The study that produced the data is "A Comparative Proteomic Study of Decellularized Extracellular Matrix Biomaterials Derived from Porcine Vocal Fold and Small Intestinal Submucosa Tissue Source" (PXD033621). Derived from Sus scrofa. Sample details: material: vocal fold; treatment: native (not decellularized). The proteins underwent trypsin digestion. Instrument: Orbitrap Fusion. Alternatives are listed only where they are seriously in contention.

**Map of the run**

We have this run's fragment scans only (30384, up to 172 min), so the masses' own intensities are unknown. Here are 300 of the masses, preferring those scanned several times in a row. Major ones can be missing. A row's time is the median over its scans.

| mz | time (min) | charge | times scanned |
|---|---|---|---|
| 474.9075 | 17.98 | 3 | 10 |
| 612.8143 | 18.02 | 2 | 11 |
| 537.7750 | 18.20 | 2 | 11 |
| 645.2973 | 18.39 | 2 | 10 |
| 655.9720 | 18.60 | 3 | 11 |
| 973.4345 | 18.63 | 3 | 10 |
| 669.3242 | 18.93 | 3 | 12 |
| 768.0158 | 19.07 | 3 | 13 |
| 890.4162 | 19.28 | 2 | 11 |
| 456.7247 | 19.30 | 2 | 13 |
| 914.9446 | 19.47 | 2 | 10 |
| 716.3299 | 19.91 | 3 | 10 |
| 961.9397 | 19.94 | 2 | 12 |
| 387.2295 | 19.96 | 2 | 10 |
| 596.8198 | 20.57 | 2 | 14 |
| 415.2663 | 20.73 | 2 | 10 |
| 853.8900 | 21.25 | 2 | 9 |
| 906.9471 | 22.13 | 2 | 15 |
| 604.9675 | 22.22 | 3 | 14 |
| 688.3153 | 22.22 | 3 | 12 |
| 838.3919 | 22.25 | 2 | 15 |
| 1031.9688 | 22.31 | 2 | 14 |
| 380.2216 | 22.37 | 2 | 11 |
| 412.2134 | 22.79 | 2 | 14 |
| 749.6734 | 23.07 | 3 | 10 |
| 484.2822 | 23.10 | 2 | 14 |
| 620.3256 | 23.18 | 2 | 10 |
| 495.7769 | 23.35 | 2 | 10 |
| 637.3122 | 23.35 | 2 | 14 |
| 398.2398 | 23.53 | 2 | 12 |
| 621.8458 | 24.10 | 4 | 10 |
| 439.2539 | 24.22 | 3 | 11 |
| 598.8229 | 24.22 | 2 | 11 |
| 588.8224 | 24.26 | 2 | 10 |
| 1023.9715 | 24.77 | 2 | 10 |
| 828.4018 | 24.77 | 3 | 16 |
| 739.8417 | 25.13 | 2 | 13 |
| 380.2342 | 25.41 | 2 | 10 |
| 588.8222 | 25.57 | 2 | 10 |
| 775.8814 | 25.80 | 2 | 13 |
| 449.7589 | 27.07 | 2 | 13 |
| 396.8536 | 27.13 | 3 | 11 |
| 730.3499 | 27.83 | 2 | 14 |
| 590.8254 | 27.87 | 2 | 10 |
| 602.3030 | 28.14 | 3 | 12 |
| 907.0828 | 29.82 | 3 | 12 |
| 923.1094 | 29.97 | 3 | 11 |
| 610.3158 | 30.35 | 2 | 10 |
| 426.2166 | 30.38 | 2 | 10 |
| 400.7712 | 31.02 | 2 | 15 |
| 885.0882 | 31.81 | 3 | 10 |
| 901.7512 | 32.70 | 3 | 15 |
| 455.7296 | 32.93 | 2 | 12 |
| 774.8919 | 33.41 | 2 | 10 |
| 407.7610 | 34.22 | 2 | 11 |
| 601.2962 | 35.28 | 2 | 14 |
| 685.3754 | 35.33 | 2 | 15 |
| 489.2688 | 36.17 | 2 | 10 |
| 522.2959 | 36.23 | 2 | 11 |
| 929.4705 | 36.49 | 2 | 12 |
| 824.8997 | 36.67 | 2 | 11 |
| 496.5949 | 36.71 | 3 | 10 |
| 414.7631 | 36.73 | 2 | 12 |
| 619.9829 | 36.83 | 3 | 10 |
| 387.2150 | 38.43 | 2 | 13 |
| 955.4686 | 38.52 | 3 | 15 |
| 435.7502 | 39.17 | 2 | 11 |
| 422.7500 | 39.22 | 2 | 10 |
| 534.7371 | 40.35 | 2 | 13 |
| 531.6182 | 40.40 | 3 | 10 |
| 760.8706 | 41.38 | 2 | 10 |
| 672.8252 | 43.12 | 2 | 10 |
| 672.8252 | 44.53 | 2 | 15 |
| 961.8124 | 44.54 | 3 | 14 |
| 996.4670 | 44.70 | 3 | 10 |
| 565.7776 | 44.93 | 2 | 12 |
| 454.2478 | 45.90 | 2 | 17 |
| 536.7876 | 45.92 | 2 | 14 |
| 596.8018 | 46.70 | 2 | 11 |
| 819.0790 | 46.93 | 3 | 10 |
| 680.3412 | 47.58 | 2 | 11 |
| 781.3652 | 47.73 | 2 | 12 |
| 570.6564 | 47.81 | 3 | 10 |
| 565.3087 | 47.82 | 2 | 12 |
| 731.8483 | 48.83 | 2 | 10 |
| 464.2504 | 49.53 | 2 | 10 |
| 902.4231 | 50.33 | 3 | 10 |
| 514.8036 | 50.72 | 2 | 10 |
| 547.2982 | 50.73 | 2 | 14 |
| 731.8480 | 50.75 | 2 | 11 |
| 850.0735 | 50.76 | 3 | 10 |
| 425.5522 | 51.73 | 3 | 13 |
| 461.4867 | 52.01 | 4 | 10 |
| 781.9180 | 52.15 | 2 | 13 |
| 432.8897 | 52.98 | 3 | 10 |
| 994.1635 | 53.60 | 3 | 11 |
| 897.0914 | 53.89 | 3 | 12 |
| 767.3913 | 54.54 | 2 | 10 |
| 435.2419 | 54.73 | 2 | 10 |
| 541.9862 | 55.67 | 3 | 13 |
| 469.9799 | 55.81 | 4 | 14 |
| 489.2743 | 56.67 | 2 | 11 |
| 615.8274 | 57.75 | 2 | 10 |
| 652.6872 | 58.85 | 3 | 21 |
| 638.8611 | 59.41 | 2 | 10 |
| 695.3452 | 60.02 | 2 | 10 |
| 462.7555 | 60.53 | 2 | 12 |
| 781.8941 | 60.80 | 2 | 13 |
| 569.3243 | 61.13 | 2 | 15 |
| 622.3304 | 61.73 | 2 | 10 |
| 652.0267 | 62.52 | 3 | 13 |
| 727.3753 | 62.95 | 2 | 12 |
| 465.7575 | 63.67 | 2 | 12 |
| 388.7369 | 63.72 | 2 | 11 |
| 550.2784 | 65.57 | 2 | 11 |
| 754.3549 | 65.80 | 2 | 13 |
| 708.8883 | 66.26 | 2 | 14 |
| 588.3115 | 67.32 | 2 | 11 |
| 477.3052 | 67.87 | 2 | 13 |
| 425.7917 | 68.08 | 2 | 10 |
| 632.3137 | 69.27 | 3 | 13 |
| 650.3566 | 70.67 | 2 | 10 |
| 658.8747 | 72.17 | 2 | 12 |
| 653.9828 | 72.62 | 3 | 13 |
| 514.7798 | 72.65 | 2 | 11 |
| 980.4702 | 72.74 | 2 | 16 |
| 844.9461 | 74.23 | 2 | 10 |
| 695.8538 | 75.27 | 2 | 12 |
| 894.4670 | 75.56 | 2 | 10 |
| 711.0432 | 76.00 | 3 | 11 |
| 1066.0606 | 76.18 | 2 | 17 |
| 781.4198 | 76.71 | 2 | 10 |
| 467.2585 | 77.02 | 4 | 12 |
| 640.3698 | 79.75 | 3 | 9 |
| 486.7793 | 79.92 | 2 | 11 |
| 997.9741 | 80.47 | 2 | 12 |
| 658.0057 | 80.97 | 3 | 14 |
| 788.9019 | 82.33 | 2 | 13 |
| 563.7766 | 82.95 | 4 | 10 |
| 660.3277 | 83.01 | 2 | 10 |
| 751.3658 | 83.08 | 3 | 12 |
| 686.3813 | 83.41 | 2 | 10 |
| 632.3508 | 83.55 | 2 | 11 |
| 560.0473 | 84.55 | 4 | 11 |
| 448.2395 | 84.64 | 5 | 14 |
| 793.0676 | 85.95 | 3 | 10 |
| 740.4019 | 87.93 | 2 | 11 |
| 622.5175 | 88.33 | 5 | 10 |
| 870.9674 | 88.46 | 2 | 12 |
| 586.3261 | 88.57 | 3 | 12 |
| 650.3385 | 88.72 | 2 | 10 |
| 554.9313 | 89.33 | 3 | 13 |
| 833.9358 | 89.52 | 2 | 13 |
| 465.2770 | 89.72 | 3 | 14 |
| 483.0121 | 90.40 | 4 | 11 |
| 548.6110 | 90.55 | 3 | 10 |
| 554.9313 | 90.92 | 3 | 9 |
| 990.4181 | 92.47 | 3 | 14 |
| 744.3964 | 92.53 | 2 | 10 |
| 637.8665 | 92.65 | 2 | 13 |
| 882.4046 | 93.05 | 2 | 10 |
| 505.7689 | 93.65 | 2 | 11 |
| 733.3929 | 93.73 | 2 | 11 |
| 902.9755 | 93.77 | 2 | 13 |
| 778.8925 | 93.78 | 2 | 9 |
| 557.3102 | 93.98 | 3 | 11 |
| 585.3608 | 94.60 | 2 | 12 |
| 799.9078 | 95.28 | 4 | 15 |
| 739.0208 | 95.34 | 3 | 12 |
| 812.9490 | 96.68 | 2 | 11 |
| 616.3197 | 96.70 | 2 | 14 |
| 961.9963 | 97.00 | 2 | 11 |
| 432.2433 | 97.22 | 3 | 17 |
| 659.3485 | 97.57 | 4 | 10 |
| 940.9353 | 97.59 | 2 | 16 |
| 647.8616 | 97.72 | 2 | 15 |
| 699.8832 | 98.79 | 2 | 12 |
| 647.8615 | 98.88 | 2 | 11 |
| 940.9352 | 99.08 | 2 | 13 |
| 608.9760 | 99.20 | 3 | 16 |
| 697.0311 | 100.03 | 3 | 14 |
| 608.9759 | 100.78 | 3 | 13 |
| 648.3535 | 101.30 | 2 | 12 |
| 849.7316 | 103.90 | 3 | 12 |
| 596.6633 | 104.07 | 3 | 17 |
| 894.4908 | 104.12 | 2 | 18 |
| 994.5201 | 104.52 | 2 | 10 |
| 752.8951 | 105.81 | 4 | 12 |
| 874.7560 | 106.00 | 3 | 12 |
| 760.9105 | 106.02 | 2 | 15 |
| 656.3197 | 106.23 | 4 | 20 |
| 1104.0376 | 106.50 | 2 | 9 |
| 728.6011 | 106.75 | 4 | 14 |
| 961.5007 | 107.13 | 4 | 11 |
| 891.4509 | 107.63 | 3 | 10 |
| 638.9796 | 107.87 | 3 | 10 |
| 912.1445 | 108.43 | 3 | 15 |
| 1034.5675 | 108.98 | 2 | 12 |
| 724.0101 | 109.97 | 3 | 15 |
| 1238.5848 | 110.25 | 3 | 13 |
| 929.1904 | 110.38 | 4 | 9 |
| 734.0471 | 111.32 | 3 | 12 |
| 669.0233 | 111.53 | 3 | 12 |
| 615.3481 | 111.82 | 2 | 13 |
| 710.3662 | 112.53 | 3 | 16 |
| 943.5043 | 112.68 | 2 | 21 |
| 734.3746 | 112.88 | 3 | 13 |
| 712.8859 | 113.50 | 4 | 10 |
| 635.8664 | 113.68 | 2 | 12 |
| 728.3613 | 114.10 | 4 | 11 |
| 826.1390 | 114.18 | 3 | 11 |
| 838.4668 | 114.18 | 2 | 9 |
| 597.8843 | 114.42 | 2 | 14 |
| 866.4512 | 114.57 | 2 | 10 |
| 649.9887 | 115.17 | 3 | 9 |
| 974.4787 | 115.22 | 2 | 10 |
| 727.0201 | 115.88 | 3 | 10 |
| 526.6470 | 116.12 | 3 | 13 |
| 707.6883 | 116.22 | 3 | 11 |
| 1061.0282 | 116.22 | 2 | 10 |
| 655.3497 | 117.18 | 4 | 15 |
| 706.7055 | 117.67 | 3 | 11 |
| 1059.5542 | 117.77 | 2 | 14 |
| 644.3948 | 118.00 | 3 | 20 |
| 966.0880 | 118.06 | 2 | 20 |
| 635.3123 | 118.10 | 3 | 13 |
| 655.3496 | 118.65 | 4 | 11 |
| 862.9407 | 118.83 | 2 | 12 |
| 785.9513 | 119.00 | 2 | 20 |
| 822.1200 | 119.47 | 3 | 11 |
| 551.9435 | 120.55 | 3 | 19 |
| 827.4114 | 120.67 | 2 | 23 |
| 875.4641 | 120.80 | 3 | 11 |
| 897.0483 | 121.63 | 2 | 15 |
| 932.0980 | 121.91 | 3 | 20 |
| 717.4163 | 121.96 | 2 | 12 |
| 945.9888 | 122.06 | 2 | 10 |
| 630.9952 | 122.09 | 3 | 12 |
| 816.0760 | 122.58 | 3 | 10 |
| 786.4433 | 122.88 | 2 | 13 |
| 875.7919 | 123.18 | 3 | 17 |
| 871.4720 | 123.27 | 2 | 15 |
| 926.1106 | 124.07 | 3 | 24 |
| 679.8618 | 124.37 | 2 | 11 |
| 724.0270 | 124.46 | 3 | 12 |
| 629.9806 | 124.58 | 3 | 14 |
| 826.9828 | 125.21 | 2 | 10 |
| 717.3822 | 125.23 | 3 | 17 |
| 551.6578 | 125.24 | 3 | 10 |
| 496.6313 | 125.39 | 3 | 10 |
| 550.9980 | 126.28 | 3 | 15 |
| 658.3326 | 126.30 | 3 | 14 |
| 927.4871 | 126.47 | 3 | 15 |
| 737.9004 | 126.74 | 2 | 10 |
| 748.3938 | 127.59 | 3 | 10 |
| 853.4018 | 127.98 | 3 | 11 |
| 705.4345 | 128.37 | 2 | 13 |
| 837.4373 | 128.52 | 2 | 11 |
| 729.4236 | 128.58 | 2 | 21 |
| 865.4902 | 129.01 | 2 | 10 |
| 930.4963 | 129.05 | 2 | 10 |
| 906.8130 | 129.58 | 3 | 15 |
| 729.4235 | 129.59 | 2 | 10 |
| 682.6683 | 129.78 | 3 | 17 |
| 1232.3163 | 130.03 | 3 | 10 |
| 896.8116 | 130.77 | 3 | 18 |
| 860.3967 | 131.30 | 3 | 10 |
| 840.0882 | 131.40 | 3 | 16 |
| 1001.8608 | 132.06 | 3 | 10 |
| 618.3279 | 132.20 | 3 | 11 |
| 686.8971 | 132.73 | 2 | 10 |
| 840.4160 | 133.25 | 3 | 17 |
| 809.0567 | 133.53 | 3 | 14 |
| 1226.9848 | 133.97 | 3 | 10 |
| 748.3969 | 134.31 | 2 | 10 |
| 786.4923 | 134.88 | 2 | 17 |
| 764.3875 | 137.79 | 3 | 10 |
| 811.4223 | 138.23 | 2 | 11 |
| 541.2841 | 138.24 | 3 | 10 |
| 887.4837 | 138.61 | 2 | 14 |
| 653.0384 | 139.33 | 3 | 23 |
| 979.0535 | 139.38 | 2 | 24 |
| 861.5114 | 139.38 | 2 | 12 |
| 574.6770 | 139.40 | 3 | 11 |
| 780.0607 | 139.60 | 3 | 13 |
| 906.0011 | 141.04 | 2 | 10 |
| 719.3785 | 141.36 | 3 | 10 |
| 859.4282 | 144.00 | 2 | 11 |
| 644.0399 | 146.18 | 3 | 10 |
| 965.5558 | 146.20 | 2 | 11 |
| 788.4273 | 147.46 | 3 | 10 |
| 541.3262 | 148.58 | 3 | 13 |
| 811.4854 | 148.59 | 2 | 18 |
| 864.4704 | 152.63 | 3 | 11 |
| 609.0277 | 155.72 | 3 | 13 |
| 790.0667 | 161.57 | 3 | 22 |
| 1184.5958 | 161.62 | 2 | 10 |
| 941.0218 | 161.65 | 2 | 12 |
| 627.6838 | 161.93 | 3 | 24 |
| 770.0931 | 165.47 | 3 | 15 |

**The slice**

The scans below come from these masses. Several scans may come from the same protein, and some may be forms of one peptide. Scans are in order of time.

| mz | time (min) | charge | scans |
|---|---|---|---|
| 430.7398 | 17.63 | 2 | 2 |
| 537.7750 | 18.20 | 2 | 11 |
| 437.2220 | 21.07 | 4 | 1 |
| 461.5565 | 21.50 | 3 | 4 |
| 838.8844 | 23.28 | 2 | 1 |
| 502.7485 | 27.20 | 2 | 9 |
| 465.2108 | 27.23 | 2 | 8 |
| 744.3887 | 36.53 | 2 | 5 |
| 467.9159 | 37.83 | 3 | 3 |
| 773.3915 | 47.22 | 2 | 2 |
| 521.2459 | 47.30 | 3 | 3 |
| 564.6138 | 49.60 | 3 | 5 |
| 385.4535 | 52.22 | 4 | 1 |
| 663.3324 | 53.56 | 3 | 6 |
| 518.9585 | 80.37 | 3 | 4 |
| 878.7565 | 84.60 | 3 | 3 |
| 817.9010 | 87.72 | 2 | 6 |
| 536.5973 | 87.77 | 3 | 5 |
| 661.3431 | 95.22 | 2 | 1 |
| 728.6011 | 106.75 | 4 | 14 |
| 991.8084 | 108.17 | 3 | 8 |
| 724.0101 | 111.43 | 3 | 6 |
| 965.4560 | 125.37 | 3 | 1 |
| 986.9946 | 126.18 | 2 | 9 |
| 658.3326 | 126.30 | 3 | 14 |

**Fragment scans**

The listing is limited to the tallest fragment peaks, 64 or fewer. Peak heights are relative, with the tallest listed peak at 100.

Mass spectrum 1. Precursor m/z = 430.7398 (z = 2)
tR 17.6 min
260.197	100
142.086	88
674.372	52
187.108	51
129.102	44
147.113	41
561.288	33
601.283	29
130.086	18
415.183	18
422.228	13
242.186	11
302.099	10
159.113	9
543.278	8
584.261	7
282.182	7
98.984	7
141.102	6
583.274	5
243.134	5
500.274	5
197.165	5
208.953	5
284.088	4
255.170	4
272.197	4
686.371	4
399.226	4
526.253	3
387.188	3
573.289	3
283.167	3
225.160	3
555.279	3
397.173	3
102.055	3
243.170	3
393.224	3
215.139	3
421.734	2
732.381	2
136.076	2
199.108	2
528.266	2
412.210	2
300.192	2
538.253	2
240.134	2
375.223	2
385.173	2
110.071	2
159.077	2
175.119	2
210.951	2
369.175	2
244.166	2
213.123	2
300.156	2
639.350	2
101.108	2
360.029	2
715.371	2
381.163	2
Sequences that fit:
#1 K(+58.01)LEGDLK	likely
From: Myosin-1 (MYH1, Q9TV61) (or a close relative), if the peptide is right
Fragment ions: K immonium at 101.108; E immonium at 102.055; y1-H2O at 129.102; y1-NH3 at 130.086; y1 at 147.113; a1 at 159.113; LE-CO internal at 215.139; y2-H2O at 242.186; LE internal at 243.134; y2-NH3 at 243.170; y2 at 260.197; a2 at 272.197; b2-H2O at 282.182; b2-NH3 at 283.167; EGD-H2O internal at 284.088; LEG internal at 300.156; b2 at 300.192; EGD internal at 302.099; y3 at 375.223; b3-NH3 at 412.210; LEGD internal at 415.183; precursor-H2O++ at 421.734; precursor-NH3++ at 422.228; y5-H2O at 543.278; y5 at 561.288; a5 at 573.289; b5-H2O at 583.274; b5-NH3 at 584.261; b5 at 601.283; y6 at 674.372

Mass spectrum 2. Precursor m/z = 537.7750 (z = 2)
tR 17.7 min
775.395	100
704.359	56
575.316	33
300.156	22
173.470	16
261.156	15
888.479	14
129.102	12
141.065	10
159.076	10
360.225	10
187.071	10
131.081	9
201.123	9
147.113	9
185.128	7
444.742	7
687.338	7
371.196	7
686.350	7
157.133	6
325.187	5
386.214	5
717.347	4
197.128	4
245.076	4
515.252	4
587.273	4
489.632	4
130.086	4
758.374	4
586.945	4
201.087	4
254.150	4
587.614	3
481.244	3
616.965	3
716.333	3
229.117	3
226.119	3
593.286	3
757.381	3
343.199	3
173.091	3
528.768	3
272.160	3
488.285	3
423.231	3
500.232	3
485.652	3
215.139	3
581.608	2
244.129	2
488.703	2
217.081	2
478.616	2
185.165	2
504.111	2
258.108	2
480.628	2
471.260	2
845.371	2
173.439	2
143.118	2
Sequences that fit:
#1 ADIAESQVNK	near certain
From: Myosin-1 (MYH1, Q9TV61) (or a close relative)
Fragment ions: y1-H2O at 129.102; y1-NH3 at 130.086; y1 at 147.113; IA-CO internal at 157.133; a2 at 159.076; AE-CO internal at 173.091; IA internal at 185.128; b2 at 187.071; AE internal at 201.087; DI-CO internal at 201.123; ES internal at 217.081; DI internal at 229.117; y2-NH3 at 244.129; y2 at 261.156; a3 at 272.160; b3 at 300.156; y3-NH3 at 343.199; y3 at 360.225; b4 at 371.196; y8++ at 444.742; y4-NH3 at 471.260; y4 at 488.285; b5 at 500.232; precursor-H2O++ at 528.768; y5 at 575.316; b6 at 587.273; y6-H2O at 686.350; y6-NH3 at 687.338; y6 at 704.359; y7-H2O at 757.381; y7-NH3 at 758.374; y7 at 775.395; y8 at 888.479

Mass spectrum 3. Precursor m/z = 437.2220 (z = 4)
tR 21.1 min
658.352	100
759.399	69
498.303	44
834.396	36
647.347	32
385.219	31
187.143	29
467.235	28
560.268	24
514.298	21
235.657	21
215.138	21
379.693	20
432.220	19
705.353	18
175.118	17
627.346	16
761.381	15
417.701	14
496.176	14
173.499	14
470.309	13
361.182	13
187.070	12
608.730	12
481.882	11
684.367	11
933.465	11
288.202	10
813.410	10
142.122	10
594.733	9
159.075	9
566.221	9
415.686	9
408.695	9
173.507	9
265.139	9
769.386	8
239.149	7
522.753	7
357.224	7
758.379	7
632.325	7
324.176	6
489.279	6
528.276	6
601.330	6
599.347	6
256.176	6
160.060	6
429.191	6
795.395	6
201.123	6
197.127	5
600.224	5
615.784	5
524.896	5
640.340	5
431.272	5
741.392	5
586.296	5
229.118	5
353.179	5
Sequences that fit:
#1 VRELEGEVESEQK(+58.01)R	likely
From: Myosin-1 (MYH1, Q9TV61) (or a close relative), if the peptide is right
Fragment ions: y1 at 175.118; b2-NH3 at 239.149; b2 at 256.176; y5++ at 353.179; a3 at 357.224; b3 at 385.219; y6-H2O++ at 408.695; y6++ at 417.701; y7++ at 467.235; a4 at 470.309; y3 at 489.279; b4 at 498.303; y8-H2O++ at 522.753; RELE internal at 528.276; y9++ at 560.268; a5 at 599.347; y10-H2O++ at 615.784; b5 at 627.346; b6 at 684.367; y5 at 705.353; b7-H2O at 795.395; b7 at 813.410; y6 at 834.396; y7 at 933.465

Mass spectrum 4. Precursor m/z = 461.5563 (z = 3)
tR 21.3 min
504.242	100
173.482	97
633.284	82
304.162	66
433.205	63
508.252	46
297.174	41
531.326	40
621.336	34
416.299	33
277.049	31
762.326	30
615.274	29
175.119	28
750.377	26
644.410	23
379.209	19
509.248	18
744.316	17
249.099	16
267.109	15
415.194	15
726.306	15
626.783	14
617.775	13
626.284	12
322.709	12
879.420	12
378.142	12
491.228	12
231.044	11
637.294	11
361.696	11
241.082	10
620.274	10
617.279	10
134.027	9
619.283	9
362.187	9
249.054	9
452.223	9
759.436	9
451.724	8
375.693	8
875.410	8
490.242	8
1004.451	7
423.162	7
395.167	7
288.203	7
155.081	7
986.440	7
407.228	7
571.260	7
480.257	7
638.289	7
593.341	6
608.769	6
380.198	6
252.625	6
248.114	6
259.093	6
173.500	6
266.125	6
Sequences that fit:
#1 LQHELEEAEER	near certain
From: Myosin-1 (MYH1, Q9TV61) (or a close relative)
Fragment ions: y1 at 175.119; EE-H2O internal at 241.082; HE-H2O internal at 249.099; y4++ at 252.625; EE internal at 259.093; QH internal at 266.125; HE internal at 267.109; y2 at 304.162; b6++ at 375.693; b3 at 379.209; QHE internal at 395.167; y3-H2O at 415.194; y3 at 433.205; a4 at 480.257; b4-H2O at 490.242; b4-NH3 at 491.228; y4 at 504.242; b4 at 508.252; y9++ at 571.260; a5 at 593.341; y5-H2O at 615.274; b5 at 621.336; y10-H2O++ at 626.284; y10-H2O++ 13C at 626.783; y5 at 633.284; y6-H2O at 744.316; b6 at 750.377; y6 at 762.326; y7 at 875.410; b7 at 879.420; y8-H2O at 986.440; y8 at 1004.451

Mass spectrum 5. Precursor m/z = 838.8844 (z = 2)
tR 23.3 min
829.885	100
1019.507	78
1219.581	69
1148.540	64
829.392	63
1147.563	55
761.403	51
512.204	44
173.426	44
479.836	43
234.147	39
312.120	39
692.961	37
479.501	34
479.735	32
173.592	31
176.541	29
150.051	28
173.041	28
Sequences that fit:
#1 QAEEAEEQ(+0.98)SNVNLSK	toss-up
#2 QAEEAEEQSN(+0.98)VNLSK	long shot
#3 QAEEAEEQSNVN(+0.98)LSK	long shot
The site of the modification is ambiguous.
From: Myosin-1 (MYH1, Q9TV61) (or a close relative)
Fragment ions, assuming the first: y2 at 234.147; b3-NH3 at 312.120; b5-NH3 at 512.204; y7 at 761.403; precursor-H2O++ at 829.885; y9 at 1019.507; y10 at 1148.540; y11 at 1219.581

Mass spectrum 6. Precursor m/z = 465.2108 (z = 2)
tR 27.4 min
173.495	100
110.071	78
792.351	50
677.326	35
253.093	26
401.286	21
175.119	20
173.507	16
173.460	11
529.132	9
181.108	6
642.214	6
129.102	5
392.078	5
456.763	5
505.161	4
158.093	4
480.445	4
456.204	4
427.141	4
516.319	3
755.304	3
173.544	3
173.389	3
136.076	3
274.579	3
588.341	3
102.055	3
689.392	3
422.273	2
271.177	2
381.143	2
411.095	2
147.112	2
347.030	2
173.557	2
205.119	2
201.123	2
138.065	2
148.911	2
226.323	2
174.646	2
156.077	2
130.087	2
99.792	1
Sequences that fit:
#1 HDC(+58.01)DLLR	near certain
From: Myosin-1 (MYH1, Q9TV61) (or a close relative)
Fragment ions: H immonium at 110.071; y1-NH3 at 158.093; y1 at 175.119; b2 at 253.093; y2-NH3 at 271.177; y3 at 401.286; precursor-H2O++ at 456.204; DC(+58.01)DL internal at 505.161; y4 at 516.319; b4 at 529.132; b5 at 642.214; y5 at 677.326; b6 at 755.304; y6 at 792.351

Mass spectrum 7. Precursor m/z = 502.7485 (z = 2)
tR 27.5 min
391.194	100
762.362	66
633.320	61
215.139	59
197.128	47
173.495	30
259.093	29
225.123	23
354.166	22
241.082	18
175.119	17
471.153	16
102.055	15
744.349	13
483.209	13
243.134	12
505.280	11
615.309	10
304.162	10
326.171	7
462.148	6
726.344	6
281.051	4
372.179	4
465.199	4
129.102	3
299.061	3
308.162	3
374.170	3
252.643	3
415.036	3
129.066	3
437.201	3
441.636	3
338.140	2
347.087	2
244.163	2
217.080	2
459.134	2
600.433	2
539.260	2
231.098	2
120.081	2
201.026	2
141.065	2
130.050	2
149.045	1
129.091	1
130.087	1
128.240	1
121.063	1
Sequences that fit:
#1 ELEEISER	toss-up
#2 ELEELSER	toss-up
These differ only by I and L, which have the same mass.
From: Myosin-1 (MYH1, Q9TV61) (or a close relative)
Fragment ions, assuming the first: a1 at 102.055; y1 at 175.119; a2 at 215.139; SE internal at 217.080; b2-H2O at 225.123; EE-CO internal at 231.098; EE-H2O internal at 241.082; b2 at 243.134; y4++ at 252.643; EE internal at 259.093; y2 at 304.162; y5-H2O++ at 308.162; b3-H2O at 354.166; b3 at 372.179; y3-NH3 at 374.170; y3 at 391.194; b4-H2O at 483.209; y5-H2O at 615.309; y5 at 633.320; y6-H2O at 744.349; y6 at 762.362

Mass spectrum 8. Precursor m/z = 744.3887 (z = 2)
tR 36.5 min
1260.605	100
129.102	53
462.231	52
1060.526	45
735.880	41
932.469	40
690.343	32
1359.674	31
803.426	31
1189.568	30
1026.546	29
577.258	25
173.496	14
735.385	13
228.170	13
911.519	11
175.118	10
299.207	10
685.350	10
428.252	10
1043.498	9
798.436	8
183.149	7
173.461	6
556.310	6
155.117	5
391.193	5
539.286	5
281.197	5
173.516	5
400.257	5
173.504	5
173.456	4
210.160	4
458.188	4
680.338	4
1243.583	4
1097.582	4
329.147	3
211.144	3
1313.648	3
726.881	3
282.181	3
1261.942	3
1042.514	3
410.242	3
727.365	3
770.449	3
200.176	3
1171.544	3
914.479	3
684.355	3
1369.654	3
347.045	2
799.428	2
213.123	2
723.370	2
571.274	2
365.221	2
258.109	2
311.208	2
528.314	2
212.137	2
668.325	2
Sequences that fit:
#1 KVAEQELLDASER	near certain
From: Myosin-1 (MYH1, Q9TV61) (or a close relative)
Fragment ions: y1 at 175.118; a2 at 200.176; b2-H2O at 210.160; b2-NH3 at 211.144; b2 at 228.170; EQ internal at 258.109; b3-H2O at 281.197; b3-NH3 at 282.181; b3 at 299.207; AEQ internal at 329.147; y3 at 391.193; a4 at 400.257; b4-H2O at 410.242; b4 at 428.252; AEQE internal at 458.188; y4 at 462.231; a5 at 528.314; b5-NH3 at 539.286; b5 at 556.310; y5 at 577.258; b6-NH3 at 668.325; y12++ at 680.338; b6 at 685.350; y6 at 690.343; precursor-H2O++ at 735.385; precursor-NH3++ at 735.880; b7 at 798.436; y7 at 803.426; b8 at 911.519; y8 at 932.469; b9 at 1026.546; y9-H2O at 1042.514; y9-NH3 at 1043.498; y9 at 1060.526; b10 at 1097.582; y10 at 1189.568; y11-NH3 at 1243.583; y11 at 1260.605; b12 at 1313.648; y12 at 1359.674

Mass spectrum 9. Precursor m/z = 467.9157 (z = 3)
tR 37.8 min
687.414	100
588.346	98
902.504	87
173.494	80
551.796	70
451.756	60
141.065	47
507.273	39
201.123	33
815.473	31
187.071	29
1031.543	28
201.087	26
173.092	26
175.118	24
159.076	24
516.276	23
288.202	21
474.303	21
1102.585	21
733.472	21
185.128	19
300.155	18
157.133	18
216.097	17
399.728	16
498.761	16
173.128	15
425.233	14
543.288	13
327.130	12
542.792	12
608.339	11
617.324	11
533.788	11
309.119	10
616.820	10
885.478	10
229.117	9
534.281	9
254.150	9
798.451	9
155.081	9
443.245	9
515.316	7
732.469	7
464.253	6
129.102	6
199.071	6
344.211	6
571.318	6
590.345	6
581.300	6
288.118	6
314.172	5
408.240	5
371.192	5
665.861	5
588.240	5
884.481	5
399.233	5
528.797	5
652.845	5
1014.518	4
Compared with scan 2, the neutral mass is about 327.19 Da heavier. The peaks in common include scan 2's b2, b3 and b4. Moved by the same mass: that scan's y1 to 474.303 (y3 here), y2 to 588.346 (y4 here), y3 to 687.414 (y5 here), y4 to 815.473 (y6 here), y5 to 902.504 (y7 here).
Sequences that fit:
#1 ADIAESQVNK(+58.01)LR	likely
From: Myosin-1 (MYH1, Q9TV61) (or a close relative), if the peptide is right
Fragment ions: IA-CO internal at 157.133; a2 at 159.076; AE-CO internal at 173.092; y1 at 175.118; IA internal at 185.128; b2 at 187.071; AE internal at 201.087; DI-CO internal at 201.123; SQ internal at 216.097; DI internal at 229.117; AES internal at 288.118; y2 at 288.202; b3 at 300.155; IAE internal at 314.172; y5++ at 344.211; b4 at 371.192; y6-NH3++ at 399.728; y6++ at 408.240; y7-NH3++ at 443.245; y7++ at 451.756; y3 at 474.303; y8-H2O++ at 507.273; y8++ at 516.276; y9-H2O++ at 542.792; y9-NH3++ at 543.288; y9++ at 551.796; y4-NH3 at 571.318; y4 at 588.346; y10++ at 608.339; y5 at 687.414; y6-NH3 at 798.451; y6 at 815.473; y7-NH3 at 885.478; y7 at 902.504; y8-NH3 at 1014.518; y8 at 1031.543; y9 at 1102.585

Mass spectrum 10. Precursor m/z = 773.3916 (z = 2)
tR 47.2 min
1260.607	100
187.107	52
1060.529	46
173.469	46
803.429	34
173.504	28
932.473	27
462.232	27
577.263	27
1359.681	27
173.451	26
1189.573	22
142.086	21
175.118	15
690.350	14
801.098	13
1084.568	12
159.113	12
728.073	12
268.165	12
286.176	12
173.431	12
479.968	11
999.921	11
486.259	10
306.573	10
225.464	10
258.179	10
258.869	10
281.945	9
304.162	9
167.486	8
Compared with scan 8, the neutral mass is about 58.01 Da heavier. The peaks in common include scan 8's y5, y6, y7, y8, y9, y10, y11 and y12. Shifted by that mass: scan 8's b2 to 286.176, b4 to 486.259, b9 to 1084.568.
Sequences that fit:
#1 K(+58.01)VAEQELLDASER	likely
From: Myosin-1 (MYH1, Q9TV61) (or a close relative), if the peptide is right
Fragment ions: a1 at 159.113; y1 at 175.118; a2 at 258.179; b2-H2O at 268.165; b2 at 286.176; y2 at 304.162; y4 at 462.232; b4 at 486.259; y5 at 577.263; y6 at 690.350; y7 at 803.429; y8 at 932.473; y9 at 1060.529; b9 at 1084.568; y10 at 1189.573; y11 at 1260.607; y12 at 1359.681

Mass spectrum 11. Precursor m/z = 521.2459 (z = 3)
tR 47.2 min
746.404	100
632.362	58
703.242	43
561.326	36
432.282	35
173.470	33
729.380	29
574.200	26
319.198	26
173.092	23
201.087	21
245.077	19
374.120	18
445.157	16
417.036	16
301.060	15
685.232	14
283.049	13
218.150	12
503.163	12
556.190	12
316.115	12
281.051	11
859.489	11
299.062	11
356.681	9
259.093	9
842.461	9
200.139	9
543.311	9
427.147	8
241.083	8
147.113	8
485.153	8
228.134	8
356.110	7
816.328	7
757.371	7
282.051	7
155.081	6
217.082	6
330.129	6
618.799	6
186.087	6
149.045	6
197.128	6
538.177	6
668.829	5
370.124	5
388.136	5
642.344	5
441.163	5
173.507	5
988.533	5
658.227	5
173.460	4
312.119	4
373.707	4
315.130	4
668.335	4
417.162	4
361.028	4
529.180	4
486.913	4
Sequences that fit:
#1 AEDEEEINAELTAK	near certain
From: Myosin-1 (MYH1, Q9TV61) (or a close relative)
Fragment ions: y1 at 147.113; a2 at 173.092; NA internal at 186.087; y2-H2O at 200.139; b2 at 201.087; ED-CO internal at 217.082; y2 at 218.150; IN internal at 228.134; EE-H2O internal at 241.083; ED internal at 245.077; EE internal at 259.093; NAE internal at 315.130; b3 at 316.115; y3 at 319.198; EDE-H2O internal at 356.110; EEE-H2O internal at 370.124; y7++ at 373.707; EDE internal at 374.120; EEE internal at 388.136; a4 at 417.162; b4-H2O at 427.147; y4 at 432.282; b4 at 445.157; EDEE internal at 503.163; y5-H2O at 543.311; b5-H2O at 556.190; y5 at 561.326; b5 at 574.200; y6 at 632.362; b6-H2O at 685.232; b6 at 703.242; y7-NH3 at 729.380; y7 at 746.404; b7 at 816.328; y8-NH3 at 842.461; y8 at 859.489; y9 at 988.533

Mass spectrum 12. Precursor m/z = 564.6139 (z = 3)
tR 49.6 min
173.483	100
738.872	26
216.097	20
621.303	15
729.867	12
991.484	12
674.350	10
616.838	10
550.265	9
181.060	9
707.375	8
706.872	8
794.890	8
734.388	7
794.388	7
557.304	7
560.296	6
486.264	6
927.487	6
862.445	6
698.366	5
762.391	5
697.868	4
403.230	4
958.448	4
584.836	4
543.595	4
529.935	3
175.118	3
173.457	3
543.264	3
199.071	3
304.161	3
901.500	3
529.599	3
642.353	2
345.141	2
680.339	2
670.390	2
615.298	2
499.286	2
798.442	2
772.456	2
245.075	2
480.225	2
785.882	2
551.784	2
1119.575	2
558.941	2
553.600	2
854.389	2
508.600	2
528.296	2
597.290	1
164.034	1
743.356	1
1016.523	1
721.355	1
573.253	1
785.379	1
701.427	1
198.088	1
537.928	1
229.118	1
Sequences that fit:
#1 SQEDLKEQLAM(+15.99)VER	near certain
From: Myosin-1 (MYH1, Q9TV61)
Fragment ions: y1 at 175.118; b2-H2O at 198.088; b2-NH3 at 199.071; b2 at 216.097; DL internal at 229.118; ED internal at 245.075; y2 at 304.161; b3 at 345.141; y3 at 403.230; y4-CH4SO at 486.264; LKEQ internal at 499.286; y9-CH4SO++ at 528.296; y4 at 550.265; y9-NH3++ at 551.784; y5-CH4SO at 557.304; precursor-NH3+++ at 558.941; y9++ at 560.296; b5 at 573.253; y10-CH4SO++ at 584.836; y10++ at 616.838; y5 at 621.303; y11-CH4SO++ at 642.353; y6-CH4SO at 670.390; y11++ at 674.350; y12-CH4SO++ at 706.872; y12-CH4SO++ 13C at 707.375; y12-H2O++ at 729.867; y6 at 734.388; y12++ at 738.872; y13-NH3++ at 794.388; y13-NH3++ 13C at 794.890; y7-CH4SO at 798.442; y7 at 862.445; y8-CH4SO at 927.487; b8 at 958.448; y8 at 991.484; y9 at 1119.575

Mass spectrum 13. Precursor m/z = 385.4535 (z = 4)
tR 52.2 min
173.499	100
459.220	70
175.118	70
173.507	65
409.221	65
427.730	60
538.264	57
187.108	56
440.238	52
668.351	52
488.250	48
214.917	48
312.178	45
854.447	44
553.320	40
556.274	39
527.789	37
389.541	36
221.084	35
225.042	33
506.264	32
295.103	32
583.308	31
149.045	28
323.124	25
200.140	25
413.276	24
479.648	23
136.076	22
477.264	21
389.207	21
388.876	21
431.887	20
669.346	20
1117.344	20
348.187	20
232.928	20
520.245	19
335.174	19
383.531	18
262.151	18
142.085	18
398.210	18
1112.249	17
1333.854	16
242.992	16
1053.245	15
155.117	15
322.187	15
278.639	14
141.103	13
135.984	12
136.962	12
Sequences that fit:
#1 NLEQTVK(+58.01)DLQHR	likely
From: Myosin-1 (MYH1, Q9TV61), if the peptide is right
Fragment ions: y1 at 175.118; a2 at 200.140; y2 at 312.178; y6++ at 427.730; y3 at 440.238; y7++ at 477.264; y8++ at 527.789; y4 at 553.320; y9-NH3++ at 583.308; y5 at 668.351; y6 at 854.447

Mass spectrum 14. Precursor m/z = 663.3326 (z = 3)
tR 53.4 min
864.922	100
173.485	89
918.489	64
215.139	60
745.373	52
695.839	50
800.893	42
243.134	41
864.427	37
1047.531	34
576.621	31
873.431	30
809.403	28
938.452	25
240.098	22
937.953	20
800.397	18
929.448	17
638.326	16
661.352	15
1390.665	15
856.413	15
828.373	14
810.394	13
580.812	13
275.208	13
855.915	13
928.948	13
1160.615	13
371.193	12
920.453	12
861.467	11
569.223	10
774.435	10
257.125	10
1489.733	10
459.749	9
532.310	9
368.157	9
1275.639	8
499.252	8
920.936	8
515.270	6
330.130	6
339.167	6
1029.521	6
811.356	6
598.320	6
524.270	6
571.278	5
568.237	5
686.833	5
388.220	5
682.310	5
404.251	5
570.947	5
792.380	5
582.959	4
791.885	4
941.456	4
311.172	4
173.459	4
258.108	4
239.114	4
Sequences that fit:
#1 LEQQVDDLEGSLEQEKK	near certain
From: Myosin-1 (MYH1, Q9TV61) (or a close relative)
Fragment ions: a2 at 215.139; EQ-H2O internal at 240.098; b2 at 243.134; QQ internal at 257.125; EQ internal at 258.108; y2 at 275.208; VDD internal at 330.130; b3 at 371.193; y3 at 404.251; y8++ at 459.749; b4 at 499.252; y9++ at 524.270; y4 at 532.310; y10++ at 580.812; b5 at 598.320; y11++ at 638.326; y5 at 661.352; y12-H2O++ at 686.833; y12++ at 695.839; y13++ at 745.373; y6 at 774.435; y14-H2O++ at 800.397; y14-NH3++ at 800.893; y14++ at 809.403; b7 at 828.373; y7 at 861.467; y15-H2O++ at 864.427; y15-NH3++ at 864.922; y15++ at 873.431; y8 at 918.489; y16-H2O++ at 928.948; y16-NH3++ at 929.448; y16++ at 937.953; y16++ 13C at 938.452; b8 at 941.456; y9-H2O at 1029.521; y9 at 1047.531; y10 at 1160.615; y11 at 1275.639; y12 at 1390.665; y13 at 1489.733

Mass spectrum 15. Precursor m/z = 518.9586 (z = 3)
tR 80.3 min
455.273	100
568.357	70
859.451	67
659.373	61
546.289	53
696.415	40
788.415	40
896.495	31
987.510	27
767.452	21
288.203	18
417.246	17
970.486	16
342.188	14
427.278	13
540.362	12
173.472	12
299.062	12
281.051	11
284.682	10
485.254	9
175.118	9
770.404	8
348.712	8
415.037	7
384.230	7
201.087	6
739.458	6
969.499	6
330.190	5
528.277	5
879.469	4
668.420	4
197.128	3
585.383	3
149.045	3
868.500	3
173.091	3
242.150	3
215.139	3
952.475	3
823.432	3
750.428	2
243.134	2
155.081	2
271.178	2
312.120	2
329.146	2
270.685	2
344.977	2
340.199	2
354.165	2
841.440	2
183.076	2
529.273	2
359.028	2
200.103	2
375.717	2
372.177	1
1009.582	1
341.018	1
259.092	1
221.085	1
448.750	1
Sequences that fit:
#1 RANLLQAEIEELR	near certain
From: Myosin-1 (MYH1, Q9TV61) (or a close relative)
Fragment ions: AE-CO internal at 173.091; y1 at 175.118; AE-H2O internal at 183.076; QA internal at 200.103; AE internal at 201.087; EI-CO internal at 215.139; LQ internal at 242.150; EI internal at 243.134; EE internal at 259.092; y2-NH3 at 271.178; b5++ at 284.682; y2 at 288.203; QAE internal at 329.146; y5++ at 330.190; b6-NH3++ at 340.199; b3 at 342.188; b6++ at 348.712; EIE-H2O internal at 354.165; EIE internal at 372.177; b7-NH3++ at 375.717; b7++ at 384.230; y3 at 417.246; a4 at 427.278; b8++ at 448.750; b4 at 455.273; y8-H2O++ at 485.254; y4-H2O at 528.277; a5 at 540.362; y4 at 546.289; b5 at 568.357; y5 at 659.373; a6 at 668.420; b6 at 696.415; a7 at 739.458; b7-NH3 at 750.428; b7 at 767.452; y6-H2O at 770.404; y6 at 788.415; y7-H2O at 841.440; y7 at 859.451; a8 at 868.500; b8-NH3 at 879.469; b8 at 896.495; y8-H2O at 969.499; y8-NH3 at 970.486; y8 at 987.510; b9 at 1009.582

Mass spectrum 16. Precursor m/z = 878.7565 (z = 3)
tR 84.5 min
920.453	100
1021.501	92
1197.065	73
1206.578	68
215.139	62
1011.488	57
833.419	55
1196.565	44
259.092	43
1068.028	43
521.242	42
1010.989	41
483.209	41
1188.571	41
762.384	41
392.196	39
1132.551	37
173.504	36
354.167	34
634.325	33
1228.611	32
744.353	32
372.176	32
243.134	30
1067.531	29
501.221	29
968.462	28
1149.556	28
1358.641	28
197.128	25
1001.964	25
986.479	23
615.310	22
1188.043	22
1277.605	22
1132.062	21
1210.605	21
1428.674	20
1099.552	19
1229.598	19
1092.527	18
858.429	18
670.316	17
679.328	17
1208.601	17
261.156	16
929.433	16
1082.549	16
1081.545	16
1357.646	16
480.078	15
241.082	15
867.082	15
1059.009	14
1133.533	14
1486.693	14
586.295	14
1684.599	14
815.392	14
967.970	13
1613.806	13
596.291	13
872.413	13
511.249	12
Sequences that fit:
#1 ELEEISERLEEAGGATSAQIEMNK	near certain
From: Myosin-1 (MYH1, Q9TV61) (or a close relative)
Fragment ions: a2 at 215.139; EE-H2O internal at 241.082; b2 at 243.134; EE internal at 259.092; y2 at 261.156; b3-H2O at 354.167; b3 at 372.176; y3 at 392.196; b4-H2O at 483.209; b4 at 501.221; y9++ at 511.249; y4 at 521.242; b5-H2O at 596.291; y5 at 634.325; b11-H2O++ at 670.316; b11++ at 679.328; y6 at 762.384; y7 at 833.419; y8 at 920.453; b8-H2O at 968.462; b8 at 986.479; y19-H2O++ at 1001.964; y19++ at 1010.989; y19++ 13C at 1011.488; y9 at 1021.501; y20-NH3++ at 1059.009; y20++ at 1067.531; y20++ 13C at 1068.028; b9-H2O at 1081.545; b9-NH3 at 1082.549; y10 at 1092.527; b9 at 1099.552; y21++ at 1132.062; y11-NH3 at 1132.551; y11 at 1149.556; y22-NH3++ at 1188.043; y12-H2O at 1188.571; y22++ at 1196.565; y22++ 13C at 1197.065; y12 at 1206.578; b10-H2O at 1210.605; b10 at 1228.611; y13 at 1277.605; b11 at 1357.646; b12 at 1428.674

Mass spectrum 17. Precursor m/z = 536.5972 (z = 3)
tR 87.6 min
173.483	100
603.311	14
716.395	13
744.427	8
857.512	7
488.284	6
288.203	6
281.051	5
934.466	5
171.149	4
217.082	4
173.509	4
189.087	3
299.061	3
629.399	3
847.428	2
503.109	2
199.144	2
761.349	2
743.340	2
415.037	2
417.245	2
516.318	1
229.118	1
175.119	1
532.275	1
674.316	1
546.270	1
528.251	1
Sequences that fit:
#1 VVESMQSMLDAEIR	near certain
From: Myosin-1 (MYH1, Q9TV61) (or a close relative)
Fragment ions: a2 at 171.149; y1 at 175.119; b2 at 199.144; y2 at 288.203; y3 at 417.245; y4 at 488.284; b5-H2O at 528.251; y5 at 603.311; b6 at 674.316; y6 at 716.395; b7-H2O at 743.340; b7 at 761.349; y7 at 847.428; y8 at 934.466

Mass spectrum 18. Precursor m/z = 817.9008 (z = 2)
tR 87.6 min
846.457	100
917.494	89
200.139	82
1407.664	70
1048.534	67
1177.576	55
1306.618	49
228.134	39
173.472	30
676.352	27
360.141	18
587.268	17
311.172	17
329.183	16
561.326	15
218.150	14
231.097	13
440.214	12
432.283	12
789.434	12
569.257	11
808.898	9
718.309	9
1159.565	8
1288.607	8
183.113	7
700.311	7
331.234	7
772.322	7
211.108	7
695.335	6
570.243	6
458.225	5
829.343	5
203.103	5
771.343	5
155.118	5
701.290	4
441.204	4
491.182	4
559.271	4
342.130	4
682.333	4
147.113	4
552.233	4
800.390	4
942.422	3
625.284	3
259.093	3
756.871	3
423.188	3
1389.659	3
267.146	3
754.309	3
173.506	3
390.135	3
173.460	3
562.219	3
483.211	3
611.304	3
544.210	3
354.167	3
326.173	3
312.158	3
Sequences that fit:
#1 NLTEEMAGLDETIAK	near certain
From: Myosin-1 (MYH1, Q9TV61) (or a close relative)
Fragment ions: y1 at 147.113; a2 at 200.139; TE-CO internal at 203.103; b2-NH3 at 211.108; y2 at 218.150; b2 at 228.134; TE internal at 231.097; EE internal at 259.093; b3-H2O at 311.172; b3-NH3 at 312.158; b3 at 329.183; y3 at 331.234; TEE-H2O internal at 342.130; TEE internal at 360.141; EEM internal at 390.135; y4 at 432.283; b4-H2O at 440.214; b4 at 458.225; TEEM internal at 491.182; a5 at 559.271; y5 at 561.326; b5-H2O at 569.257; b5-NH3 at 570.243; b5 at 587.268; y6 at 676.352; y13-H2O++ at 695.335; b6 at 718.309; b7-NH3 at 772.322; y7 at 789.434; precursor-H2O++ at 808.898; b8-NH3 at 829.343; y8 at 846.457; y9 at 917.494; b9-NH3 at 942.422; y10 at 1048.534; y11-H2O at 1159.565; y11 at 1177.576; y12-H2O at 1288.607; y12 at 1306.618; y13-H2O at 1389.659; y13 at 1407.664

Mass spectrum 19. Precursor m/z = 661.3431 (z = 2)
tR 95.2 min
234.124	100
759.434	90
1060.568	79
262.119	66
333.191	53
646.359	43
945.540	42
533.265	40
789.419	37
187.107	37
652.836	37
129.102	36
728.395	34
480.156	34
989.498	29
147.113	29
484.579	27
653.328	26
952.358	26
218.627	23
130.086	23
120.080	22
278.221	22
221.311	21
Sequences that fit:
#1 NFDK(+58.01)ILAEWK	likely
From: Myosin-1 (MYH1, Q9TV61) (or a close relative), if the peptide is right
Fragment ions: F immonium at 120.080; y1-H2O at 129.102; y1-NH3 at 130.086; y1 at 147.113; a2 at 234.124; b2 at 262.119; y2 at 333.191; y4 at 533.265; y5 at 646.359; precursor-NH3++ at 652.836; y6 at 759.434; b6 at 789.419; y7 at 945.540; b8 at 989.498; y8 at 1060.568

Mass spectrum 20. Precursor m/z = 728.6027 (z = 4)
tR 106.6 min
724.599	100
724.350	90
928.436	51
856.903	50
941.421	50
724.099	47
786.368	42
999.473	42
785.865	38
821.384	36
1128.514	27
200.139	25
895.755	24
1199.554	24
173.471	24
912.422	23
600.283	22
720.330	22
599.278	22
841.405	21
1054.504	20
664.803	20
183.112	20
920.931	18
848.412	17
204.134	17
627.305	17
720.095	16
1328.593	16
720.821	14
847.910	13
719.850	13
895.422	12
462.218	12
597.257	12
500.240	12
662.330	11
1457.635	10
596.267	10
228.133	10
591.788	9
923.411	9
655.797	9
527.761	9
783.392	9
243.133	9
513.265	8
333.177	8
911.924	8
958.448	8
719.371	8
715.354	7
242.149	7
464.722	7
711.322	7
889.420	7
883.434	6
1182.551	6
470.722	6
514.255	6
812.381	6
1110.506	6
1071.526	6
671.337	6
Sequences that fit:
#1 QVEQEKSEIQAALEEAEASLEHEEGK	near certain
From: Myosin-1 (MYH1, Q9TV61) (or a close relative)
Fragment ions: a2 at 200.139; y2 at 204.134; b2 at 228.133; IQ internal at 242.149; EI internal at 243.133; y3 at 333.177; y4 at 462.218; y8++ at 464.722; b8-H2O++ at 470.722; y9++ at 500.240; b9-NH3++ at 527.761; b10-NH3++ at 591.788; b5-H2O at 596.267; b5-NH3 at 597.257; y5 at 599.278; y11++ at 600.283; b11-NH3++ at 627.305; y12-H2O++ at 655.797; b12-H2O++ at 662.330; y12++ at 664.803; b12++ at 671.337; b13-NH3++ at 719.371; precursor-H2O++++ at 724.099; precursor-NH3++++ at 724.350; precursor-NH3++++ 13C at 724.599; b14-H2O++ at 783.392; y14++ at 785.865; y14++ 13C at 786.368; b7-NH3 at 812.381; y15++ at 821.384; y7 at 841.405; b15-H2O++ at 847.910; b15-NH3++ at 848.412; y16++ at 856.903; b16-H2O++ at 883.434; y24+++ at 895.422; y24+++ 13C at 895.755; y17-H2O++ at 911.924; y17-NH3++ at 912.422; y17++ at 920.931; y8 at 928.436; b8-NH3 at 941.421; b8 at 958.448; y9 at 999.473; b9-NH3 at 1054.504; b9 at 1071.526; y10-H2O at 1110.506; y10 at 1128.514; y11 at 1199.554; y12 at 1328.593; y13 at 1457.635

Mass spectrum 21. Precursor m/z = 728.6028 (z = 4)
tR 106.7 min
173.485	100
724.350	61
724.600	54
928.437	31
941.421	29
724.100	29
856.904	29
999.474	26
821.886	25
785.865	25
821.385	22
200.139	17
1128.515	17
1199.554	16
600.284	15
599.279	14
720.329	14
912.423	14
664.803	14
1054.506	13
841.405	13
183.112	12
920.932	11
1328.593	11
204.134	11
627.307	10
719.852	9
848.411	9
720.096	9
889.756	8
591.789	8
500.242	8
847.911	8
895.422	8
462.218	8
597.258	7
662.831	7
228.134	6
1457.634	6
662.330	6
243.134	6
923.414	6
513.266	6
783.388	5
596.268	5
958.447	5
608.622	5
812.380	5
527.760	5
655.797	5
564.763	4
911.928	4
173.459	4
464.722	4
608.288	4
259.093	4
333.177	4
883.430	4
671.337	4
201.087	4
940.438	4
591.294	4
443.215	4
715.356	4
The same precursor as scan 20 and at about the same time. Recurring here: that scan's y11++, y12, y12++, y13, y14++, y15++, y17++ and y24+++.
Sequences that fit:
#1 QVEQEKSEIQAALEEAEASLEHEEGK	near certain
From: Myosin-1 (MYH1, Q9TV61) (or a close relative)
Fragment ions: a2 at 200.139; EA internal at 201.087; y2 at 204.134; b2 at 228.134; EI internal at 243.134; EE internal at 259.093; y3 at 333.177; ALEE internal at 443.215; y4 at 462.218; y8++ at 464.722; y9++ at 500.242; b9-NH3++ at 527.760; y10++ at 564.763; b10-H2O++ at 591.294; b10-NH3++ at 591.789; b5-H2O at 596.268; y5 at 599.279; y11++ at 600.284; b11-NH3++ at 627.307; y12-H2O++ at 655.797; b12-H2O++ at 662.330; b12-H2O++ 13C at 662.831; y12++ at 664.803; b12++ at 671.337; precursor-H2O++++ at 724.100; precursor-NH3++++ at 724.350; precursor-NH3++++ 13C at 724.600; b14-H2O++ at 783.388; y14++ at 785.865; b7-NH3 at 812.380; y15++ at 821.385; y15++ 13C at 821.886; y7 at 841.405; b15-H2O++ at 847.911; b15-NH3++ at 848.411; b16-H2O++ at 883.430; y24+++ at 895.422; y17-H2O++ at 911.928; y17-NH3++ at 912.423; y17++ at 920.932; y8 at 928.437; b8-H2O at 940.438; b8-NH3 at 941.421; b8 at 958.447; y9 at 999.474; b9-NH3 at 1054.506; y10 at 1128.515; y11 at 1199.554; y12 at 1328.593; y13 at 1457.634

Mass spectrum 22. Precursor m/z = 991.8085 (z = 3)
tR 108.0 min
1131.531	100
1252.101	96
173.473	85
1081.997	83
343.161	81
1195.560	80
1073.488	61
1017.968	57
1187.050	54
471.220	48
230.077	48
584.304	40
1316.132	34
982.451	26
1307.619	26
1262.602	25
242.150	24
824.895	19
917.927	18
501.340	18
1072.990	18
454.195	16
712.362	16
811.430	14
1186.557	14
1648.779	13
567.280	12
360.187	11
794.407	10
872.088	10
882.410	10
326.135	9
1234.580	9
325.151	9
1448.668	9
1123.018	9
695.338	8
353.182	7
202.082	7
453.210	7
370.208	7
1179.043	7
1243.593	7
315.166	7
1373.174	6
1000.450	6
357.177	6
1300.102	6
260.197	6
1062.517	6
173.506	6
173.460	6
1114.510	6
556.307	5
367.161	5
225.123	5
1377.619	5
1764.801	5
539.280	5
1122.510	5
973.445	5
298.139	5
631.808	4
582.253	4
Sequences that fit:
#1 NDLQLQVQAEADSLADAEERC(+58.01)DQLIK	near certain
From: Myosin-1 (MYH1, Q9TV61)
Fragment ions: a2 at 202.082; b2 at 230.077; LQ internal at 242.150; y2 at 260.197; a3 at 315.166; b3-H2O at 325.151; b3-NH3 at 326.135; b3 at 343.161; DLQ internal at 357.177; QLQ internal at 370.208; b4-H2O at 453.210; b4-NH3 at 454.195; b4 at 471.220; y4 at 501.340; a5 at 556.307; b5-NH3 at 567.280; b5 at 584.304; y10++ at 631.808; b6-NH3 at 695.338; b6 at 712.362; b7-NH3 at 794.407; b7 at 811.430; y14++ at 824.895; y15++ at 882.410; y16++ at 917.927; y17-H2O++ at 973.445; y17++ at 982.451; y18++ at 1017.968; y8 at 1062.517; y19-H2O++ at 1072.990; y19-NH3++ at 1073.488; y19++ at 1081.997; y20-NH3++ at 1123.018; y20++ at 1131.531; y21-H2O++ at 1186.557; y21-NH3++ at 1187.050; y21++ at 1195.560; y22-NH3++ at 1243.593; y22++ at 1252.101; y10 at 1262.602; b12-H2O at 1307.619; y23++ at 1316.132; y11 at 1377.619; y12 at 1448.668; y14 at 1648.779

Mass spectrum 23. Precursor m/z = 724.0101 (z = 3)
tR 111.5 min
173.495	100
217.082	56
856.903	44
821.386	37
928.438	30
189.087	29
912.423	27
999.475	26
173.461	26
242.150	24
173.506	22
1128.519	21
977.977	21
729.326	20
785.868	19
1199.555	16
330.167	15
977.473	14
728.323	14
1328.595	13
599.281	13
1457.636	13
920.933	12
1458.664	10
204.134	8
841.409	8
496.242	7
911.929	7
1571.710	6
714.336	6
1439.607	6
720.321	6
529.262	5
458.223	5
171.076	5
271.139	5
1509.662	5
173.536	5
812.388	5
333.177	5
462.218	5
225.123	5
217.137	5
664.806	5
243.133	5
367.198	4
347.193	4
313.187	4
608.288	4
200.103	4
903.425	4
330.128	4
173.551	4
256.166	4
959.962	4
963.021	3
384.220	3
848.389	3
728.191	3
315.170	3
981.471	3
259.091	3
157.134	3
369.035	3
Sequences that fit:
#1 SEIQAALEEAEASLEHEEGK	toss-up
#2 SELQAALEEAEASLEHEEGK	toss-up
These differ only by I and L, which have the same mass.
From: Myosin-1 (MYH1, Q9TV61) (or a close relative)
Fragment ions, assuming the first: a2 at 189.087; QA internal at 200.103; y2 at 204.134; b2 at 217.082; EI-H2O internal at 225.123; IQ internal at 242.150; EI internal at 243.133; AAL internal at 256.166; EE internal at 259.091; QAA internal at 271.139; IQA internal at 313.187; y3-H2O at 315.170; EEA internal at 330.128; b3 at 330.167; y3 at 333.177; b4 at 458.223; y4 at 462.218; b5 at 529.262; y5 at 599.281; y12++ at 664.806; y13-H2O++ at 720.321; y6 at 728.323; y13++ at 729.326; y14++ at 785.868; y15-H2O++ at 812.388; y15++ at 821.386; y7 at 841.409; y16-NH3++ at 848.389; y16++ at 856.903; y17-H2O++ at 911.929; y17-NH3++ at 912.423; y17++ at 920.933; y8 at 928.438; y18++ at 977.473; y18++ 13C at 977.977; y9-H2O at 981.471; y9 at 999.475; y10 at 1128.519; y11 at 1199.555; y12 at 1328.595; y13 at 1457.636

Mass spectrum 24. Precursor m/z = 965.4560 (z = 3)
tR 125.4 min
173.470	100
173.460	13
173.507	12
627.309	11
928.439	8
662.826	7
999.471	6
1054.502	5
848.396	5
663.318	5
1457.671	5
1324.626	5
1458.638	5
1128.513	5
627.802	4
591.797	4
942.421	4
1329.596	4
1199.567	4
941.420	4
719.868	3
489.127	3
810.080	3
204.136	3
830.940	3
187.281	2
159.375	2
Against scan 20, the neutral mass is about 17.04 Da lighter. Shared peaks include that scan's y2, y8, y9, y10 and y11. Moved by the same mass, divided by the ion's charge: that scan's b8 to 941.420, b9 to 1054.502, b12++ to 662.826.
Sequences that fit:
#1 (-17.03)-QVEQEKSEIQAALEEAEASLEHEEGK	very likely
From: Myosin-1 (MYH1, Q9TV61) (or a close relative)
Fragment ions: y2 at 204.136; b10++ at 591.797; b11++ at 627.309; b12++ at 662.826; b15++ at 848.396; y8 at 928.439; b8 at 941.420; b8 13C at 942.421; y9 at 999.471; b9 at 1054.502; y10 at 1128.513; y11 at 1199.567; b12 at 1324.626

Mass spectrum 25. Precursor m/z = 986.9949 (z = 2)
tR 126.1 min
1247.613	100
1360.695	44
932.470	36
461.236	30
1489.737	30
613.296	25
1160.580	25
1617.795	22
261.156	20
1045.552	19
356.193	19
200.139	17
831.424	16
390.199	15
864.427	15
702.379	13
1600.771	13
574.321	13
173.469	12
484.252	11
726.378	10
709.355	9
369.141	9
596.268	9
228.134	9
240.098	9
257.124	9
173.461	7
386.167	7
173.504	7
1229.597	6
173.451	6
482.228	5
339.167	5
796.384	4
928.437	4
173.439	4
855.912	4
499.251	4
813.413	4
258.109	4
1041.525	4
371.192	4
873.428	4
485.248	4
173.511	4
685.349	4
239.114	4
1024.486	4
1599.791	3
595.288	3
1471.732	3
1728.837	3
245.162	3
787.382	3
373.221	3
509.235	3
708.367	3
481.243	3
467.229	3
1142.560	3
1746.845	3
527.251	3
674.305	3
Sequences that fit:
#1 NLQQEISDLTEQIAEGGK	near certain
From: Myosin-1 (MYH1, Q9TV61) (or a close relative)
Fragment ions: a2 at 200.139; b2 at 228.134; QE-H2O internal at 240.098; QQ internal at 257.124; QE internal at 258.109; y3 at 261.156; b3-NH3 at 339.167; b3 at 356.193; QEI internal at 371.192; QQE internal at 386.167; y4 at 390.199; y5 at 461.236; b4-NH3 at 467.229; b4 at 484.252; LQQE internal at 499.251; y6 at 574.321; b5-H2O at 595.288; b5-NH3 at 596.268; b5 at 613.296; y7-NH3 at 685.349; y7 at 702.379; b6-H2O at 708.367; b6-NH3 at 709.355; b6 at 726.378; b7-NH3 at 796.384; b7 at 813.413; y8 at 831.424; y16-H2O++ at 864.427; y16++ at 873.428; b8 at 928.437; y9 at 932.470; b9-NH3 at 1024.486; b9 at 1041.525; y10 at 1045.552; b10 at 1142.560; y11 at 1160.580; y12-H2O at 1229.597; y12 at 1247.613; y13 at 1360.695; y14-H2O at 1471.732; y14 at 1489.737; y15-H2O at 1599.791; y15-NH3 at 1600.771; y15 at 1617.795; y16-NH3 at 1728.837

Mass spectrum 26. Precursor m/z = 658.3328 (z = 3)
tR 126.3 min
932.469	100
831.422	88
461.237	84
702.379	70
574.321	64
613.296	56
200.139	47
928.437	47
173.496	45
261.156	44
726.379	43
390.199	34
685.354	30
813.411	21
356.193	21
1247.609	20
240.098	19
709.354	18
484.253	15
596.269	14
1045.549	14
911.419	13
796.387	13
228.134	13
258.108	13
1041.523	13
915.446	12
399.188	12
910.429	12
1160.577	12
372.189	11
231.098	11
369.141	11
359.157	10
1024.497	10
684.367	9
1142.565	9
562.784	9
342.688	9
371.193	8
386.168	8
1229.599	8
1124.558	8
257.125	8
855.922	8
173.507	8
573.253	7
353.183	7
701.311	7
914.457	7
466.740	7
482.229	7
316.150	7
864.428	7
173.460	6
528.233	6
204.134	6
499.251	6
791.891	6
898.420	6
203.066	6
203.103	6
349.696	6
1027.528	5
The same neutral mass as scan 25, at another charge and at about the same time. Shared peaks include scan 25's y5, y6, y7, y8, y9, y10, y11 and y12.
Sequences that fit:
#1 NLQQEISDLTEQIAEGGK	near certain
From: Myosin-1 (MYH1, Q9TV61) (or a close relative)
Fragment ions: a2 at 200.139; SD internal at 203.066; TE-CO internal at 203.103; y2 at 204.134; b2 at 228.134; TE internal at 231.098; QE-H2O internal at 240.098; QQ internal at 257.125; QE internal at 258.108; y3 at 261.156; ISD internal at 316.150; y7-H2O++ at 342.688; QEI-H2O internal at 353.183; b3 at 356.193; TEQ internal at 359.157; QEI internal at 371.193; y4-H2O at 372.189; QQE internal at 386.168; y4 at 390.199; y5 at 461.237; y9++ at 466.740; b4 at 484.253; LQQE internal at 499.251; y6 at 574.321; b5-NH3 at 596.269; b5 at 613.296; y7-H2O at 684.367; y7-NH3 at 685.354; y7 at 702.379; b6-NH3 at 709.354; b6 at 726.379; b7-NH3 at 796.387; b7 at 813.411; y8 at 831.422; y16-H2O++ at 864.428; b8-H2O at 910.429; b8-NH3 at 911.419; y9-H2O at 914.457; y9-NH3 at 915.446; b8 at 928.437; y9 at 932.469; b9-NH3 at 1024.497; b9 at 1041.523; y10 at 1045.549; b10-H2O at 1124.558; b10 at 1142.565; y11 at 1160.577; y12-H2O at 1229.599; y12 at 1247.609

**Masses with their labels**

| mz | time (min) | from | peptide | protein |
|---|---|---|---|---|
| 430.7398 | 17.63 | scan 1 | K(+58.01)LEGDLK (uncertain) | MYH1 (or a close relative), if the peptide is right |
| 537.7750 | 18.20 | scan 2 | ADIAESQVNK | MYH1 (or a close relative) |
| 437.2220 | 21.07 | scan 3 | VRELEGEVESEQK(+58.01)R (uncertain) | MYH1 (or a close relative), if the peptide is right |
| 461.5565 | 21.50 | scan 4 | LQHELEEAEER | MYH1 (or a close relative) |
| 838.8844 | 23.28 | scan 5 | QAEEAEEQ(+0.98)SNVNLSK (site uncertain) | MYH1 (or a close relative) |
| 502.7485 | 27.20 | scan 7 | ELEEISER (I or L uncertain) | MYH1 (or a close relative) |
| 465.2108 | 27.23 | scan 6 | HDC(+58.01)DLLR | MYH1 (or a close relative) |
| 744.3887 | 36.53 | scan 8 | KVAEQELLDASER | MYH1 (or a close relative) |
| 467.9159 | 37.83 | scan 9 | ADIAESQVNK(+58.01)LR (uncertain) | MYH1 (or a close relative), if the peptide is right |
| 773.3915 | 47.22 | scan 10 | K(+58.01)VAEQELLDASER (uncertain) | MYH1 (or a close relative), if the peptide is right |
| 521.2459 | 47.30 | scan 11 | AEDEEEINAELTAK | MYH1 (or a close relative) |
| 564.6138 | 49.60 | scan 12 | SQEDLKEQLAM(+15.99)VER | MYH1 |
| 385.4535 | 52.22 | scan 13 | NLEQTVK(+58.01)DLQHR (uncertain) | MYH1, if the peptide is right |
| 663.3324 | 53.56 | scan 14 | LEQQVDDLEGSLEQEKK | MYH1 (or a close relative) |
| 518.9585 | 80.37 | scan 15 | RANLLQAEIEELR | MYH1 (or a close relative) |
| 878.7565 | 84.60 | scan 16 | ELEEISERLEEAGGATSAQIEMNK | MYH1 (or a close relative) |
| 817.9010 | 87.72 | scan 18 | NLTEEMAGLDETIAK | MYH1 (or a close relative) |
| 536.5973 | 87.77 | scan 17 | VVESMQSMLDAEIR | MYH1 (or a close relative) |
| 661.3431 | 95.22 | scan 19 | NFDK(+58.01)ILAEWK (uncertain) | MYH1 (or a close relative), if the peptide is right |
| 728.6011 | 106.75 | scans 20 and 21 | QVEQEKSEIQAALEEAEASLEHEEGK | MYH1 (or a close relative) |
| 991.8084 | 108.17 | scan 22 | NDLQLQVQAEADSLADAEERC(+58.01)DQLIK | MYH1 |
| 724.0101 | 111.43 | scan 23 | SEIQAALEEAEASLEHEEGK (I or L uncertain) | MYH1 (or a close relative) |
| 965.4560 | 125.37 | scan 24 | (-17.03)-QVEQEKSEIQAALEEAEASLEHEEGK | MYH1 (or a close relative) |
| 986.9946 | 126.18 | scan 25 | NLQQEISDLTEQIAEGGK | MYH1 (or a close relative) |
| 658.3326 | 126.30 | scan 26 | NLQQEISDLTEQIAEGGK | MYH1 (or a close relative) |

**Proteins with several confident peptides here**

- Scans 2, 4, 5, 6, 7, 8, 11, 12, 14, 15, 16, 17, 18, 20, 21, 22, 23, 24, 25 and 26: 17 peptides of Myosin-1 (MYH1, Q9TV61). These scans cover residues 889-914, 930-943, 981-995, 1031-1047, 1146-1169, 1342-1348, 1508-1525, 1536-1561, 1597-1610, 1667-1693, 1704-1716, 1885-1899 and 1903-1923 of its 1939 residues. 15 of the peptides could also come from a close relative. Scans 1, 3, 9, 10, 13 and 19 may belong here too.